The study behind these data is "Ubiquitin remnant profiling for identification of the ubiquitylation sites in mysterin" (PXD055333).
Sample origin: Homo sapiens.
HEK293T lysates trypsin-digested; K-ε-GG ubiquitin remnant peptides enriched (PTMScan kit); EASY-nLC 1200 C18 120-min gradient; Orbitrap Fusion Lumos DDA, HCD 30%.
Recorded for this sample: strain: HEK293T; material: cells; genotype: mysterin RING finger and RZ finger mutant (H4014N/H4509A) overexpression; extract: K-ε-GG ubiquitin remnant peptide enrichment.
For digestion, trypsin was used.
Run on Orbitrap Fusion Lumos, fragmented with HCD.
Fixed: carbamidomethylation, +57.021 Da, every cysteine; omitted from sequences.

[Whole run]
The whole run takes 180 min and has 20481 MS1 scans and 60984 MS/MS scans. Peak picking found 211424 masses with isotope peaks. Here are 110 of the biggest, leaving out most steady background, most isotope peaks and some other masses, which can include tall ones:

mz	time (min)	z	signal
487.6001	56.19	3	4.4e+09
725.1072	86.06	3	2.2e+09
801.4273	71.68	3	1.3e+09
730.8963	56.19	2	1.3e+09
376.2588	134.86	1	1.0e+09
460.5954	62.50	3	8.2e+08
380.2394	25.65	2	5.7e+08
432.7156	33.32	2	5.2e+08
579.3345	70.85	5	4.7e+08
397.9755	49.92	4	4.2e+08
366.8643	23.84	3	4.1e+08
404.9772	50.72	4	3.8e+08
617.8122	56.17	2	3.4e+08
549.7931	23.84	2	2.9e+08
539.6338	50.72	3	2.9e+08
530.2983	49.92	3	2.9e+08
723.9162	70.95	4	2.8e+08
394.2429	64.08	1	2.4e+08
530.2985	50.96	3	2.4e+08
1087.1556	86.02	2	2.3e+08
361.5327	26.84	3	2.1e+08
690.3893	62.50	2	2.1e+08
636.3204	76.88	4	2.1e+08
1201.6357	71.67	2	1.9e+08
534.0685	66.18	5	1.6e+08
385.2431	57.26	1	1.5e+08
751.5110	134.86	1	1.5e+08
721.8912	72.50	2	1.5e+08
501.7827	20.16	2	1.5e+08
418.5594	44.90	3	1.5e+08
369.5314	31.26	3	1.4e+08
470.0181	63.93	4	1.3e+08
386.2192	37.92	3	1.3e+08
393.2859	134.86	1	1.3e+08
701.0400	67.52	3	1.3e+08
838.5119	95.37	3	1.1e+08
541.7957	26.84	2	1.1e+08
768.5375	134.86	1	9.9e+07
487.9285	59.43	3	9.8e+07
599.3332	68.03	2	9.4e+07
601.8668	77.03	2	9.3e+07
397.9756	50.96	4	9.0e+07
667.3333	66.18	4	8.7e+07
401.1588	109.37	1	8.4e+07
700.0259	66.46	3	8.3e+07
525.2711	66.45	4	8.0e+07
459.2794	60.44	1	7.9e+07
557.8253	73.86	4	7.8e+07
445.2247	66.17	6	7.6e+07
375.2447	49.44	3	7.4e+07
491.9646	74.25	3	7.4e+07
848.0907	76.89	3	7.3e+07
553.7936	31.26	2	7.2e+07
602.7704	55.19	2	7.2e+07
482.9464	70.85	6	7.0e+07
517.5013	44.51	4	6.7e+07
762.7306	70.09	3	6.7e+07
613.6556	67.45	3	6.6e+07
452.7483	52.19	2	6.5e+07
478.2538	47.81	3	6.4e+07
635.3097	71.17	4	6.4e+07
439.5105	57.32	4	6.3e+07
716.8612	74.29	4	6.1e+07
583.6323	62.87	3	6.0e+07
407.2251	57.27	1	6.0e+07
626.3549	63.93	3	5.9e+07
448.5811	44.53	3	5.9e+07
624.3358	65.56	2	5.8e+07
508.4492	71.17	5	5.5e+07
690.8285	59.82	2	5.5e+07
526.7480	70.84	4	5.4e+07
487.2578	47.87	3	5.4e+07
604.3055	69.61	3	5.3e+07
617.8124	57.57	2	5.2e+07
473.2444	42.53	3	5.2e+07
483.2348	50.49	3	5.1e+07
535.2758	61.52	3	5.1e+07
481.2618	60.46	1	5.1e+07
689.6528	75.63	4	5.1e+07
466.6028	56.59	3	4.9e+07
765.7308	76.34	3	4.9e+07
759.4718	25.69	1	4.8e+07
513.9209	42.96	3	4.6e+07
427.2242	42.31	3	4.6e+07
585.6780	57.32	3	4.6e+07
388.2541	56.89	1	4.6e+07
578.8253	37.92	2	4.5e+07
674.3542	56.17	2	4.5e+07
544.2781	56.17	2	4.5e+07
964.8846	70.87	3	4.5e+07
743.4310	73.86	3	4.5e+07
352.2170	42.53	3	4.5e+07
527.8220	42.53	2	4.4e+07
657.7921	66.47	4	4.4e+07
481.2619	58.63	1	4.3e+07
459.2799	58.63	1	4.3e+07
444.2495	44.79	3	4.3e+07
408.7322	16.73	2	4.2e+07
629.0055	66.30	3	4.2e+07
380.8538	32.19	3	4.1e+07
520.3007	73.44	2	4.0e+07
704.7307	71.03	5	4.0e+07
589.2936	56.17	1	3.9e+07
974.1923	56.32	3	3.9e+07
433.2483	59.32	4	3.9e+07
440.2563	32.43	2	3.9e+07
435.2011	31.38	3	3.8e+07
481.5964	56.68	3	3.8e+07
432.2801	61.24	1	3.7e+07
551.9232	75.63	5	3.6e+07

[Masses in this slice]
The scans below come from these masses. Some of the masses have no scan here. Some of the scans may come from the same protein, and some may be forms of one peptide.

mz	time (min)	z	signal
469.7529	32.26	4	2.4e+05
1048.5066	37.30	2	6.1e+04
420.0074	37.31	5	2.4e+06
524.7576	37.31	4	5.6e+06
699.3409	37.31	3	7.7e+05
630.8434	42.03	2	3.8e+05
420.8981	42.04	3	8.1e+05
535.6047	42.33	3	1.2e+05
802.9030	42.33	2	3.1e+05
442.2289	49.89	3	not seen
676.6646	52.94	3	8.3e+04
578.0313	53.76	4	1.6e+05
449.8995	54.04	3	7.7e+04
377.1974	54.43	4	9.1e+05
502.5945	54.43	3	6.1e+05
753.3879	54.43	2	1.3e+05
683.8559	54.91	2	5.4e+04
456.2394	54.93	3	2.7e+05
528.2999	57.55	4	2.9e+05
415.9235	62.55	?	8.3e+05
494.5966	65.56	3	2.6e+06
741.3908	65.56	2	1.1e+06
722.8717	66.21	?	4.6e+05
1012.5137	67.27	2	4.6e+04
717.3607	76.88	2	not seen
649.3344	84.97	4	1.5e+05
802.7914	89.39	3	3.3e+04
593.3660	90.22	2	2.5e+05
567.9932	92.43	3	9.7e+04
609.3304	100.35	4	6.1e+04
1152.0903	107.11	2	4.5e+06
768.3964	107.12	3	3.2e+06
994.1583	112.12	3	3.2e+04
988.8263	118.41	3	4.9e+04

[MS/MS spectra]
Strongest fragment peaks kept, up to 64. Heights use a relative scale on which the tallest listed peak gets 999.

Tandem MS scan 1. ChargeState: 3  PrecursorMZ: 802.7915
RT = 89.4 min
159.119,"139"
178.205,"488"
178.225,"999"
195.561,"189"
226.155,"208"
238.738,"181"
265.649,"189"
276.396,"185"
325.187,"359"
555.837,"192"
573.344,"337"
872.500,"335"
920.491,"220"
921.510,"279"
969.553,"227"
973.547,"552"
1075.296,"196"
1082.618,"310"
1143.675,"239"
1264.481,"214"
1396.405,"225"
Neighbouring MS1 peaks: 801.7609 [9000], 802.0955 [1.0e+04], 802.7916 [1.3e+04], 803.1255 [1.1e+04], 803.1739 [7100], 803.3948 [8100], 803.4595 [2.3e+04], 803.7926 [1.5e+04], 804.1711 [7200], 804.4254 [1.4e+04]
Candidate sequences:
1. [+42.0106]-SLPLNPKPFLNGLTGK[+114.0429]PVMVK (prob. 0.90)
Peak labels:
573.344 y5
872.500 y7
973.547 y8
1082.618 y19++
325.187 internal PLN

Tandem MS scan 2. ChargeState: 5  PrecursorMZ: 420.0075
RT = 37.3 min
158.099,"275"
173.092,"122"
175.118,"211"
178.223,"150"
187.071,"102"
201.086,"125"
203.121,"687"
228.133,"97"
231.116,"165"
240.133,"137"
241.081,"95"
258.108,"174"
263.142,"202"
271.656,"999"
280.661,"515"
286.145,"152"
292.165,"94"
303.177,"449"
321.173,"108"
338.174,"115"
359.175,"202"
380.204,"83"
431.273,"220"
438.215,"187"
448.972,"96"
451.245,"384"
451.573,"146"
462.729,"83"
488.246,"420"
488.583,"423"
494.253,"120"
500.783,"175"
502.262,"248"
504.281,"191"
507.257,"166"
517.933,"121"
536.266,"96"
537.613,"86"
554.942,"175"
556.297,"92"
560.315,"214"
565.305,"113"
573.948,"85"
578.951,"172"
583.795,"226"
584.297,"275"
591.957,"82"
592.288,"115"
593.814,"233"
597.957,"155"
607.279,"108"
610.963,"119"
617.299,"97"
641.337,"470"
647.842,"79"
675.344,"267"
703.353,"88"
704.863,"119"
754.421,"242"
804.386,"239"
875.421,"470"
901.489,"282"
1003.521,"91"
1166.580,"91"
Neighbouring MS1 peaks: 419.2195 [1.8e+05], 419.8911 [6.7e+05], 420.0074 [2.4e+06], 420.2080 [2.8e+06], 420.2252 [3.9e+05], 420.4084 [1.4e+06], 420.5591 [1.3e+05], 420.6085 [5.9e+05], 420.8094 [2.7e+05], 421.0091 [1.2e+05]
Candidate sequences:
1. MVQEAEK[+114.0429]YKAEDEKQR (prob. 0.99)
Peak labels:
175.118 y1
303.177 y2
431.273 y3
560.315 y4
280.661 y4++
675.344 y5
338.174 y5++
804.386 y6
875.421 y7
438.215 y7++
1003.521 y8
502.262 y8++
1166.580 y9
583.795 y9++
704.863 y10++
231.116 b2
359.175 b3
271.656 y4-H2O++
203.121 a2
173.092 internal EA-CO
201.086 internal EA
228.133 internal VQ
258.108 internal QE
292.165 internal YK
584.297 y9++ 13C

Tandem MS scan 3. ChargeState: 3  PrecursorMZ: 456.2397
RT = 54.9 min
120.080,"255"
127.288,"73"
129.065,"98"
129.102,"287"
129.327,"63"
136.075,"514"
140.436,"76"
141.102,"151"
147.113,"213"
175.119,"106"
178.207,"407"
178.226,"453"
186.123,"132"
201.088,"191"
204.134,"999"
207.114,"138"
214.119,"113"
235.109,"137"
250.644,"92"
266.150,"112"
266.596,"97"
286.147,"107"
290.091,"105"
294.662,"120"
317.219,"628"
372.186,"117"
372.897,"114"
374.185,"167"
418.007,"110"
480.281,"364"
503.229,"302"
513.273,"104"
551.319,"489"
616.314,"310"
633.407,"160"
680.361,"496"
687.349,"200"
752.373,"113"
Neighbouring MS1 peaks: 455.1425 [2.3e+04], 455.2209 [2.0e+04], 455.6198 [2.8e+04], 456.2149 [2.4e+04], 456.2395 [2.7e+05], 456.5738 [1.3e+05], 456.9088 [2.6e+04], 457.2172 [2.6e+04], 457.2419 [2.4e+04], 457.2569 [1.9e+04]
Candidate sequences:
1. MK[+114.0429]EIAEAYLGK (prob. 0.99)
Peak labels:
147.113 y1
204.134 y2
317.219 y3
480.281 y4
551.319 y5
680.361 y6
374.185 b2
503.229 b3
616.314 b4
687.349 b5
129.102 y1-H2O
186.123 y2-H2O
201.088 internal AE
207.114 internal AY-CO
235.109 internal AY
372.186 internal K[+114.0429]E
136.075 imm Y

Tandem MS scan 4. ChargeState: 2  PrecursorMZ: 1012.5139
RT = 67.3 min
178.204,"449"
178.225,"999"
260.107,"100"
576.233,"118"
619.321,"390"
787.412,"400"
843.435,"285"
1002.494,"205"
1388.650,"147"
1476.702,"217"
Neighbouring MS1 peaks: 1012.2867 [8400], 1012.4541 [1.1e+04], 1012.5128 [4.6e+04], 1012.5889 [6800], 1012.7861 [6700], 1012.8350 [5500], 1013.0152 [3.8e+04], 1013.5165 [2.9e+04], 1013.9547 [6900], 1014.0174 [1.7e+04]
Candidate sequences:
1. [-17.0265]-QNLPLSSGK[+114.0429]SQPAPAEFR (prob. 0.60)
Peak labels:
619.321 y5
787.412 y7
1002.494 y9
843.435 y15++

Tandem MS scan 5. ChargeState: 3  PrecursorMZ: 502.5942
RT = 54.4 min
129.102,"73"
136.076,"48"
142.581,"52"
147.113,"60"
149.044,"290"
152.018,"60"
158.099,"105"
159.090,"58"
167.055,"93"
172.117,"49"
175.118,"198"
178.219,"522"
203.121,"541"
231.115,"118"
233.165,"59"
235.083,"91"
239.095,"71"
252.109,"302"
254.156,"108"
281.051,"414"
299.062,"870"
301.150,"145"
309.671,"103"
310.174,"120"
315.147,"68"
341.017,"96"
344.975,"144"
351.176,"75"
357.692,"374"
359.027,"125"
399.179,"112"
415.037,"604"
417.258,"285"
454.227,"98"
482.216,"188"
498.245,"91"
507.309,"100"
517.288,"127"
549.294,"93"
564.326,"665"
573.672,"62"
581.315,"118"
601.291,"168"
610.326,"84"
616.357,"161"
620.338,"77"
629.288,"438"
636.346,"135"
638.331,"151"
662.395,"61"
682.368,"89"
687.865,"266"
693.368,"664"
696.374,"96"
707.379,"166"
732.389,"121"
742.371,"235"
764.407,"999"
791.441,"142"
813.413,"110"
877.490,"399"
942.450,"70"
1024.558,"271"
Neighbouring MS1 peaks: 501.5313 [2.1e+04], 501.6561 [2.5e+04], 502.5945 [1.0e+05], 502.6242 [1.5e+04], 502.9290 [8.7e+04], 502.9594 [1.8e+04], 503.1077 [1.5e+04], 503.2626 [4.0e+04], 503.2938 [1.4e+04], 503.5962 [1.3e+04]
Candidate sequences:
1. MVNHFIAEFK[+114.0429]R (prob. 0.99)
Peak labels:
175.118 y1
417.258 y2
564.326 y3
693.368 y4
764.407 y5
877.490 y6
1024.558 y7
581.315 y8++
638.331 y9++
687.865 y10++
231.115 b2
482.216 b4
629.288 b5
315.147 b5++
742.371 b6
813.413 b7
942.450 b8
203.121 a2
601.291 a5
252.109 internal NH
351.176 internal VNH
399.179 internal NHF
498.245 internal VNHF

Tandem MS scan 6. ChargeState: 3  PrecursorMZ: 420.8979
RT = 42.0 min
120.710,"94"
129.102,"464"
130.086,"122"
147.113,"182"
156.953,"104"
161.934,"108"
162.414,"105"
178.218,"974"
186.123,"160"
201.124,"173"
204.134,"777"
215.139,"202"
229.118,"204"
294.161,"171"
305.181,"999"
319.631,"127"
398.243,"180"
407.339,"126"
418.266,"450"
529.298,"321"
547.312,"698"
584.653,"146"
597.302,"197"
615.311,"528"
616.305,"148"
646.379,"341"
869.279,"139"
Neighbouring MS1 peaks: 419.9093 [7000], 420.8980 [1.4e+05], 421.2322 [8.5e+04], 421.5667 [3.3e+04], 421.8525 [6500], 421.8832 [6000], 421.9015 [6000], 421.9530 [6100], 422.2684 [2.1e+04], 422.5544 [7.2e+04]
Candidate sequences:
1. TK[+114.0429]DGVVEITGK (prob. 0.99)
Peak labels:
147.113 y1
204.134 y2
305.181 y3
418.266 y4
547.312 y5
646.379 y6
615.311 b5
129.102 y1-H2O
130.086 y1-NH3
186.123 y2-H2O
201.124 y4-NH3++
529.298 y5-H2O
597.302 b5-H2O
215.139 internal IT
229.118 internal VE

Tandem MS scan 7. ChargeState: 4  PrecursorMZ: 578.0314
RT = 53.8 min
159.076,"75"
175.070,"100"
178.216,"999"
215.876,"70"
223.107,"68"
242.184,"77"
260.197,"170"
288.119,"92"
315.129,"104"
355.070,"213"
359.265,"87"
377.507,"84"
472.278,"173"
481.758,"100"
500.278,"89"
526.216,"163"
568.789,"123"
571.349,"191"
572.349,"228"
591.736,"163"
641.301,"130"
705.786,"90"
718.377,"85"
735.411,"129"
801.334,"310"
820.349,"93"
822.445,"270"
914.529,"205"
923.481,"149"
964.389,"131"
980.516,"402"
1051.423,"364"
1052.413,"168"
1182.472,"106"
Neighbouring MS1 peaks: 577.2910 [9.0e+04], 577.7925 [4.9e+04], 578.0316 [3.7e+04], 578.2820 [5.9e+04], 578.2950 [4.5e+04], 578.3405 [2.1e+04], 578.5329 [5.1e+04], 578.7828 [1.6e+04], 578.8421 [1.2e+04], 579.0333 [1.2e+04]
Candidate sequences:
1. IKVSK[+114.0429]ASADLMSYCEEHAR (prob. 0.75)
2. IK[+114.0429]VSKASADLMSYCEEHAR (prob. 0.10)
Too few site-determining ions to place the modification firmly.
Peak labels for the leading candidate:
641.301 y5
801.334 y6
964.389 y7
1051.423 y8
526.216 y8++
1182.472 y9
591.736 y9++
705.786 y11++
820.349 y14++
242.184 b2
500.278 internal VSK[+114.0429]A

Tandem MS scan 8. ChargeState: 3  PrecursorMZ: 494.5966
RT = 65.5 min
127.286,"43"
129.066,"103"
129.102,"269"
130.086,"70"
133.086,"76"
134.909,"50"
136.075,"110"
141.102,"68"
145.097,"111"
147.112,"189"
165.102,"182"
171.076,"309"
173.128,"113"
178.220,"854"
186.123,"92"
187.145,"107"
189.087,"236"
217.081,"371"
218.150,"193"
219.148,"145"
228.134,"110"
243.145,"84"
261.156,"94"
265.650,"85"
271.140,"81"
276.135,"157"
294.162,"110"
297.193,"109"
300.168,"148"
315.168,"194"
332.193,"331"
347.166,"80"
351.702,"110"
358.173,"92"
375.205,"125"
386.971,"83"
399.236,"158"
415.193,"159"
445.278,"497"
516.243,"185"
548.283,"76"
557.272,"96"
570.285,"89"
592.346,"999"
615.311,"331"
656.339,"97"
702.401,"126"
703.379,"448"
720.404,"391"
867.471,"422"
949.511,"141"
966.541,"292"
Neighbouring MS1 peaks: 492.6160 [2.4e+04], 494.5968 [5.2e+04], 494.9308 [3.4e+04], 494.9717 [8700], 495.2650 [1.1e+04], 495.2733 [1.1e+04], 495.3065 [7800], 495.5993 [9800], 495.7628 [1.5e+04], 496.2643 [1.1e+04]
Candidate sequences:
1. TDGK[+114.0429]VFQFLNAK (prob. 0.99)
Peak labels:
147.112 y1
218.150 y2
332.193 y3
445.278 y4
592.346 y5
720.404 y6
867.471 y7
966.541 y8
217.081 b2
516.243 b4
615.311 b5
129.102 y1-H2O
130.086 y1-NH3
315.168 y3-NH3
703.379 y6-NH3
949.511 y8-NH3
189.087 a2
228.134 internal LN
276.135 internal FQ
300.168 internal GK[+114.0429]
375.205 internal VFQ
399.236 internal GK[+114.0429]V
415.193 internal DGK[+114.0429]

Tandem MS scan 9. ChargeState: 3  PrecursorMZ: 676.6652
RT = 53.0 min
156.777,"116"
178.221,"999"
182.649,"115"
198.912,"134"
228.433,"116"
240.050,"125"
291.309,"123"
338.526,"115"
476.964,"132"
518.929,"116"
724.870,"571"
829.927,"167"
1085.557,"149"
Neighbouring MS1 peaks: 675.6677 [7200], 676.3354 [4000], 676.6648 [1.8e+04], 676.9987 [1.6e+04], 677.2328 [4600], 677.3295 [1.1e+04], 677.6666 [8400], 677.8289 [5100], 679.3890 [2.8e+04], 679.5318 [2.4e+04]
Candidate sequences:
1. [-17.0265]-QEEPLPEHPQDGAK[+114.0429]LSR (prob. 0.60)
Peak labels:
1085.557 y9
724.870 y12++
829.927 y14++

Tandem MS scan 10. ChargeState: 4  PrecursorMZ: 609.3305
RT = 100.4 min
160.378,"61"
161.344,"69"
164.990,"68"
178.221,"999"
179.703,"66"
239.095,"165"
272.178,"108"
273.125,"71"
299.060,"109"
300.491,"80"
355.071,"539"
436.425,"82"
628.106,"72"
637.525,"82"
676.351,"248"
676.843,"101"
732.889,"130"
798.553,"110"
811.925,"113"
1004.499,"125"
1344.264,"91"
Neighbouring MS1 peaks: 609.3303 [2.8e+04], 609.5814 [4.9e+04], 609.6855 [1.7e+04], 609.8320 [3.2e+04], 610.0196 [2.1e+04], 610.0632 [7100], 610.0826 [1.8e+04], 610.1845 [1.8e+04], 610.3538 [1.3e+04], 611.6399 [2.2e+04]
Candidate sequences:
1. WIIQSLASAIAYLHNNDIVHR (prob. 0.60)
Peak labels:
1004.499 y8
676.351 y11++
732.889 y12++
811.925 y14++
272.178 a2

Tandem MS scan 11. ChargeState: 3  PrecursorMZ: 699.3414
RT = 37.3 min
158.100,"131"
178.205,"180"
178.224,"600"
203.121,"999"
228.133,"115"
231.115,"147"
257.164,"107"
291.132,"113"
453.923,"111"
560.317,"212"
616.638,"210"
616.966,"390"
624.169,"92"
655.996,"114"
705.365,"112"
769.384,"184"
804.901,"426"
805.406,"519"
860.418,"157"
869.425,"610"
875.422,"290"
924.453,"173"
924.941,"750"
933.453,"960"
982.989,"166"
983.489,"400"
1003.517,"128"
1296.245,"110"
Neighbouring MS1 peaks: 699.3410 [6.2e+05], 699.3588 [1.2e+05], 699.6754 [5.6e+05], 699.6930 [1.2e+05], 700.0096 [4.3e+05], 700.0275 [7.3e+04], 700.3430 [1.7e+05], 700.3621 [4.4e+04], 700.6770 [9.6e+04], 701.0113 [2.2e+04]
The same neutral mass as scan 2, in a different charge state and at about the same time. Shared peaks include scan 2's b2, y4, y7 and y8.
Candidate sequences:
1. MVQEAEK[+114.0429]YKAEDEKQR (prob. 0.95)
Peak labels:
560.317 y4
875.422 y7
1003.517 y8
769.384 y11++
804.901 y12++
869.425 y13++
933.453 y14++
982.989 y15++
231.115 b2
860.418 y13-H2O++
924.453 y14-H2O++
924.941 y14-NH3++
203.121 a2
228.133 internal VQ
805.406 y12++ 13C

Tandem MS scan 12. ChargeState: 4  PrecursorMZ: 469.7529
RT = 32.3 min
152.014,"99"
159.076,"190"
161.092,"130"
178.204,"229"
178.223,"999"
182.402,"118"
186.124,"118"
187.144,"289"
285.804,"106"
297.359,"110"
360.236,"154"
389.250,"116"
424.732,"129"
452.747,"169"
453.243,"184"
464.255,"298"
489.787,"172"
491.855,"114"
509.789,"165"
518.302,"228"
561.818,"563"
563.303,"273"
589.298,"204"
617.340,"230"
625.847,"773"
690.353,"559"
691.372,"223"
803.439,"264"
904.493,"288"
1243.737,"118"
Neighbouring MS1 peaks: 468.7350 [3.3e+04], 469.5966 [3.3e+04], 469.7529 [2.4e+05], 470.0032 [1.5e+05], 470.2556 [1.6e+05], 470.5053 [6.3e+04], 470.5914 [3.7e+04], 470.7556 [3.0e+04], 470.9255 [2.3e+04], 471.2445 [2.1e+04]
Candidate sequences:
1. STGKENK[+114.0429]ITITNDKGR (prob. 0.50)
2. STGK[+114.0429]ENKITITNDKGR (prob. 0.40)
Too few site-determining ions to place the modification firmly.
Peak labels for the leading candidate:
360.236 y3
690.353 y6
803.439 y7
904.493 y8
452.747 y8++
563.303 y14+++
161.092 a2

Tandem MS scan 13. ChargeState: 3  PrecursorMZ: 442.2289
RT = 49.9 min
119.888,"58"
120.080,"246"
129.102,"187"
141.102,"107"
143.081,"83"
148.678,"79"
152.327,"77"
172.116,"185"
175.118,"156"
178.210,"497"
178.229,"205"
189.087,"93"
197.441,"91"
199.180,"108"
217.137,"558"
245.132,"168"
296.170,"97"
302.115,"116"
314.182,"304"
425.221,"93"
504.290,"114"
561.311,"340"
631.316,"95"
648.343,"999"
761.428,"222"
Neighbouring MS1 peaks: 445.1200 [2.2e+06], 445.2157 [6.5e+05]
Candidate sequences:
1. MLTSMLSGSK[+114.0429]R (prob. 0.99)
Peak labels:
175.118 y1
504.290 y3
561.311 y4
648.343 y5
761.428 y6
245.132 b2
631.316 y5-NH3
217.137 a2
189.087 internal TS

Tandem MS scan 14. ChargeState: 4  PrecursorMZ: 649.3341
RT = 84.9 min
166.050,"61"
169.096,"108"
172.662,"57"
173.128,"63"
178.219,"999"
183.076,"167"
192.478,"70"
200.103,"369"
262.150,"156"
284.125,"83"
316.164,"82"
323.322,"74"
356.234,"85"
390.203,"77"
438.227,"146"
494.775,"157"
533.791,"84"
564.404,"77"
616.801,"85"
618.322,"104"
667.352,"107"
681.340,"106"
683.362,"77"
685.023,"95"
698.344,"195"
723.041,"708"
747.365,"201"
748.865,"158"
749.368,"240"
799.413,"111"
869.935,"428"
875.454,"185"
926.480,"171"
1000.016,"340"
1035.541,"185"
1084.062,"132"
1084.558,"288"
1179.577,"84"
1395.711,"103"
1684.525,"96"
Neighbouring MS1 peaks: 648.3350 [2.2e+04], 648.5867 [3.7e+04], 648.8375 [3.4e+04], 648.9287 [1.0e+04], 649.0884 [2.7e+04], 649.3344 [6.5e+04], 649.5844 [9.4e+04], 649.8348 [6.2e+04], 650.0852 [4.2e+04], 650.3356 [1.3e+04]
Candidate sequences:
1. AQLDPAFIK[+114.0429]TYEDIKENLESR (prob. 0.99)
Peak labels:
262.150 y2
618.322 y5
747.365 y6
875.454 y7
438.227 y7++
494.775 y8++
616.801 y10++
698.344 y11++
748.865 y12++
869.935 y13++
926.480 y14++
1000.016 y15++
1035.541 y16++
1084.062 y17++
723.041 y17+++
200.103 b2
183.076 b2-NH3
169.096 internal PA
284.125 internal DPA
316.164 internal PAF
749.368 y12++ 13C
1084.558 y17++ 13C

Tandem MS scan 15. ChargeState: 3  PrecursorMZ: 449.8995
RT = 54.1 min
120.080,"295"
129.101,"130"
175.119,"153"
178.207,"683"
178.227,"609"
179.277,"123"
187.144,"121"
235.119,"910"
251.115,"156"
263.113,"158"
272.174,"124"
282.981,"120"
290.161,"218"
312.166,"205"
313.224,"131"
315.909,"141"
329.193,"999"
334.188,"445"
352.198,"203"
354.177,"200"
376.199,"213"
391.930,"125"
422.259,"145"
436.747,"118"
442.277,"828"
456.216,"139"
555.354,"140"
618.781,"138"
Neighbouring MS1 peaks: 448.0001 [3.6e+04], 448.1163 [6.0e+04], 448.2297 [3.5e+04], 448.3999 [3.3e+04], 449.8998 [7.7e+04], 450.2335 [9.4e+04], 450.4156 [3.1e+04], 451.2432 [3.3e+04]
Candidate sequences:
1. EK[+114.0429]FCNLIGPR (prob. 0.99)
Peak labels:
175.119 y1
272.174 y2
329.193 y3
442.277 y4
312.166 y3-NH3
354.177 b2-H2O
120.080 imm F

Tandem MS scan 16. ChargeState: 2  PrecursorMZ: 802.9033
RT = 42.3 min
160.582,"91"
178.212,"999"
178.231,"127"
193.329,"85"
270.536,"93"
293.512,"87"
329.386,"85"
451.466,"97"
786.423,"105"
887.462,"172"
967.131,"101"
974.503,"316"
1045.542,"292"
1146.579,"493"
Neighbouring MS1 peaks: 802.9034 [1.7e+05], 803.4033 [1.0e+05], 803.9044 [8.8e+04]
Candidate sequences:
1. [+42.0106]-SSK[+114.0429]TASTNNIAQAR (prob. 0.90)
Peak labels:
786.423 y7
887.462 y8
974.503 y9
1045.542 y10
1146.579 y11

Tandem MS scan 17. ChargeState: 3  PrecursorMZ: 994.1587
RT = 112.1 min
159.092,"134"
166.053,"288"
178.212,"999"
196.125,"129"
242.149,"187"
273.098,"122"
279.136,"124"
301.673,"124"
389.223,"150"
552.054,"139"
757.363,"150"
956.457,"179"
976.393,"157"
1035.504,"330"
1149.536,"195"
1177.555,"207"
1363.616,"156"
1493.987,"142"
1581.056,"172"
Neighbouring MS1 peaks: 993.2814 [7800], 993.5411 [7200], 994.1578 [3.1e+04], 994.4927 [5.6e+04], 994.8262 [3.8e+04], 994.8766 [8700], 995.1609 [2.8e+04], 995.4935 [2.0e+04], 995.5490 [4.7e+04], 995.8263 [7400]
Candidate sequences:
1. GLAFIQDPDGYWIEILNPNK[+114.0429]MATLM[+15.9949] (prob. 0.90)
Peak labels:
166.053 y1
279.136 y2
1035.504 y8
1149.536 y9
242.149 b3
389.223 b4
1177.555 b11
1363.616 b12
757.363 internal PNK[+114.0429]MAT
159.092 imm W

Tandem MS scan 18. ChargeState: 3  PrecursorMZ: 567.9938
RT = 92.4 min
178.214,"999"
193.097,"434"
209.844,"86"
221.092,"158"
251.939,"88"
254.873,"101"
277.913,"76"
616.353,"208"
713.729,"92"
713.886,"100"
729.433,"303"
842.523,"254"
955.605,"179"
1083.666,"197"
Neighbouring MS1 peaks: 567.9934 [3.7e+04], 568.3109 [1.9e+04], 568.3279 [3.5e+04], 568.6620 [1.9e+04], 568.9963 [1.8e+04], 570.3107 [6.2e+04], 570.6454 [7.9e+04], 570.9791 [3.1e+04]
Candidate sequences:
1. GYADIVQLLLAK[+114.0429]GAR (prob. 0.90)
Peak labels:
616.353 y5
729.433 y6
842.523 y7
955.605 y8
1083.666 y9
221.092 b2
193.097 a2

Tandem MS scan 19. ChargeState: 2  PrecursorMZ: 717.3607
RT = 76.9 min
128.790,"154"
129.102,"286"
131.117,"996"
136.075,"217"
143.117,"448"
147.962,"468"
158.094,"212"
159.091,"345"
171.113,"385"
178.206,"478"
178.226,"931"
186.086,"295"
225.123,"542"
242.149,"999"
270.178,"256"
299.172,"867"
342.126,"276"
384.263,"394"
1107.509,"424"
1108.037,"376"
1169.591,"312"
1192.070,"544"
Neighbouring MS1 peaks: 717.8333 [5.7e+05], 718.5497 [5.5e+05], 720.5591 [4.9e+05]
Candidate sequences: not identified

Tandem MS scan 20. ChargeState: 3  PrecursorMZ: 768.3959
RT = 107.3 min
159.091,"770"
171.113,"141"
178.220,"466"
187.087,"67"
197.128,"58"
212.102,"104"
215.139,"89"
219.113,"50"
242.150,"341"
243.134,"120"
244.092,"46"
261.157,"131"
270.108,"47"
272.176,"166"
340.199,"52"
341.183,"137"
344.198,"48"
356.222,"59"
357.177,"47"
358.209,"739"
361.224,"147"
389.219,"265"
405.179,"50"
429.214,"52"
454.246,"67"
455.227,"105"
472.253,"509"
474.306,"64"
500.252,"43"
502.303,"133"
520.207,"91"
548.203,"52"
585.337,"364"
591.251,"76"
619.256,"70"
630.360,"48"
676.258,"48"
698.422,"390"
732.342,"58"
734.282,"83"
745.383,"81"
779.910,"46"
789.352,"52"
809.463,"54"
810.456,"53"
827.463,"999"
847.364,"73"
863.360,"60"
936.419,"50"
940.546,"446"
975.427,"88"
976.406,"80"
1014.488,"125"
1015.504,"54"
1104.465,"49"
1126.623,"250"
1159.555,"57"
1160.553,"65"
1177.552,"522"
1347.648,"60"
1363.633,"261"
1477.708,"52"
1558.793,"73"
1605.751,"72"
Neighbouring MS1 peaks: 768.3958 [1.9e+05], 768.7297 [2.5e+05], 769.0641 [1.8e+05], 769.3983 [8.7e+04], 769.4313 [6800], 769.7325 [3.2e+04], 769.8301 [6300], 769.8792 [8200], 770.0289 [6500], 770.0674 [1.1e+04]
Against scan 17, the neutral mass is about 677.29 Da lighter. Shared peaks include that scan's b3, b4, b11 and b12. Moved by the same mass: that scan's y8 to 358.209 (y3 here), y9 to 472.253 (y4 here).
Candidate sequences:
1. GLAFIQDPDGYWIEILNPNK (prob. 0.99)
Peak labels:
261.157 y2
358.209 y3
472.253 y4
585.337 y5
698.422 y6
827.463 y7
940.546 y8
1126.623 y9
1558.793 y13
779.910 y13++
171.113 b2
242.150 b3
389.219 b4
502.303 b5
630.360 b6
745.383 b7
1014.488 b10
1177.552 b11
1363.633 b12
1605.751 b14
340.199 y3-H2O
341.183 y3-NH3
455.227 y4-NH3
1159.555 b11-H2O
361.224 a4
474.306 a5
212.102 internal NP
215.139 internal IE-CO
219.113 internal AF
243.134 internal IE
244.092 internal QD
270.108 internal PDG
357.177 internal IQD
429.214 internal WIE
159.091 imm W
1160.553 b11-H2O 13C

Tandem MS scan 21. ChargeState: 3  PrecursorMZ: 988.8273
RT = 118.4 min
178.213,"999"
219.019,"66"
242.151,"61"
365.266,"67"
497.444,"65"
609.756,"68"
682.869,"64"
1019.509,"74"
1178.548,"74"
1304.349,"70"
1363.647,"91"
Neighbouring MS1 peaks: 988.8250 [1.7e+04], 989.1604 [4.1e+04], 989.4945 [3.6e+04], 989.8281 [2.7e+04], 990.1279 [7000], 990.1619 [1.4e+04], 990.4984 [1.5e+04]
Compared with scan 20, the neutral mass is about 661.29 Da heavier. Recurring here: that scan's b3 and b12. Moved by the same mass: that scan's y3 to 1019.509 (y8 here).
Candidate sequences:
1. GLAFIQDPDGYWIEILNPNK[+114.0429]MATLM (prob. 0.60)
Peak labels:
1019.509 y8
242.151 b3
1363.647 b12

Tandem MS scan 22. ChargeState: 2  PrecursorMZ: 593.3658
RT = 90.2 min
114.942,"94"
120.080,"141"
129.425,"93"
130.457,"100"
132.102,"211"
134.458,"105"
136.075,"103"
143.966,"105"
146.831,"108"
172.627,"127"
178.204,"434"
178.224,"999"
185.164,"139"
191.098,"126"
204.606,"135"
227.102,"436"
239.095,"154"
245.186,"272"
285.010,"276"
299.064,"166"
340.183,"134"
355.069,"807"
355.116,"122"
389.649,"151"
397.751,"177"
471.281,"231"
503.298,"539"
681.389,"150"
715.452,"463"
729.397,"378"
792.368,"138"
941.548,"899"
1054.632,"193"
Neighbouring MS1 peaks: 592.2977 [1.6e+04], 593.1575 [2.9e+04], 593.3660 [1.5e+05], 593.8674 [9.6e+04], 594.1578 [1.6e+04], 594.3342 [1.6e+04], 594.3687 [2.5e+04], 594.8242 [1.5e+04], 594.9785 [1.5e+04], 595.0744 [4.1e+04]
Candidate sequences:
1. K[+114.0429]RRLCLLL (prob. 0.90)
Peak labels:
132.102 y1
245.186 y2
941.548 b6
471.281 b6++
1054.632 b7

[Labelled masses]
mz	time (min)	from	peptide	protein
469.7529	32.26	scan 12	STGKENK[+114.0429]ITITNDKGR (site uncertain)	HSPA8 (or a close relative)
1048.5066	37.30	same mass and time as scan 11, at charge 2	MVQEAEK[+114.0429]YKAEDEKQR	HSPA8
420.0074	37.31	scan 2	MVQEAEK[+114.0429]YKAEDEKQR	HSPA8
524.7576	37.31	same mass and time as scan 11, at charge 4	MVQEAEK[+114.0429]YKAEDEKQR	HSPA8
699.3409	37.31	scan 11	MVQEAEK[+114.0429]YKAEDEKQR	HSPA8
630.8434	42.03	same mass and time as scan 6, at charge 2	TK[+114.0429]DGVVEITGK	HSPB1
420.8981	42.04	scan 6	TK[+114.0429]DGVVEITGK	HSPB1
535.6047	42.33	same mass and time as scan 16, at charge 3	[+42.0106]-SSK[+114.0429]TASTNNIAQAR	GNG12
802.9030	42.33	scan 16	[+42.0106]-SSK[+114.0429]TASTNNIAQAR	GNG12
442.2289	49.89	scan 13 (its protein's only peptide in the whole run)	MLTSMLSGSK[+114.0429]R	TRUB1 (rests on one peptide)
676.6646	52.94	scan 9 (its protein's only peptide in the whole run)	[-17.0265]-QEEPLPEHPQDGAK[+114.0429]LSR (uncertain)	SLC47A1, if the peptide is right (rests on one peptide)
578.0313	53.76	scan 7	IKVSK[+114.0429]ASADLMSYCEEHAR (site uncertain)	GNG12
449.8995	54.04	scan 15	EK[+114.0429]FCNLIGPR	DHX40
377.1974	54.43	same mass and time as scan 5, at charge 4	MVNHFIAEFK[+114.0429]R	HSPA8
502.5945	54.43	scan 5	MVNHFIAEFK[+114.0429]R	HSPA8
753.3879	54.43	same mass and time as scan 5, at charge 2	MVNHFIAEFK[+114.0429]R	HSPA8
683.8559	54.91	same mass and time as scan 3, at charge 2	MK[+114.0429]EIAEAYLGK	HSPA8
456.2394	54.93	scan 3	MK[+114.0429]EIAEAYLGK	HSPA8
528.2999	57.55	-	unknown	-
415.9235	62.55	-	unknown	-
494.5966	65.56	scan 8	TDGK[+114.0429]VFQFLNAK	RPL24
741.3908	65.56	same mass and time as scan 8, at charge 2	TDGK[+114.0429]VFQFLNAK	RPL24
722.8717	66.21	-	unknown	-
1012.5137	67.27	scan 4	[-17.0265]-QNLPLSSGK[+114.0429]SQPAPAEFR (uncertain)	MPST, if the peptide is right
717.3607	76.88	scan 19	unknown	-
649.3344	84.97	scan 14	AQLDPAFIK[+114.0429]TYEDIKENLESR	MPST
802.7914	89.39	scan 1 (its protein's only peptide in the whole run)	[+42.0106]-SLPLNPKPFLNGLTGK[+114.0429]PVMVK	SNRPF (rests on one peptide)
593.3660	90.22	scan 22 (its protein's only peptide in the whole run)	K[+114.0429]RRLCLLL	RHOF (rests on one peptide)
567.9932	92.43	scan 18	GYADIVQLLLAK[+114.0429]GAR	OSTF1
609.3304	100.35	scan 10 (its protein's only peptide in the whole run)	WIIQSLASAIAYLHNNDIVHR (uncertain)	STK33, if the peptide is right (rests on one peptide)
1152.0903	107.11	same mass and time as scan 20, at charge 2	GLAFIQDPDGYWIEILNPNK	GLO1
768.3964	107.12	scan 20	GLAFIQDPDGYWIEILNPNK	GLO1
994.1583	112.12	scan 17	GLAFIQDPDGYWIEILNPNK[+114.0429]MATLM[+15.9949]	GLO1
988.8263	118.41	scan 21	GLAFIQDPDGYWIEILNPNK[+114.0429]MATLM (uncertain)	GLO1, if the peptide is right

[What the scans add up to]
- Scans 2, 3, 5, 11 and 12: 4 peptides of Heat shock cognate 71 kDa protein (HSPA8, P11142). These scans cover residues 127-137, 237-247, 494-509 and 518-533 of its 646 residues. 1 of the peptides could also come from a close relative.
- Scans 7 and 16: 2 peptides of Guanine nucleotide-binding protein G(I)/G(S)/G(O) subunit gamma-12 (GNG12, Q9UBI6). These scans cover residues 2-15 and 30-48 of its 72 residues.
- Scans 17 and 20: 2 peptides of Lactoylglutathione lyase (GLO1, Q04760). These scans cover residues 160-184 of its 184 residues. Scan 21 may belong here too.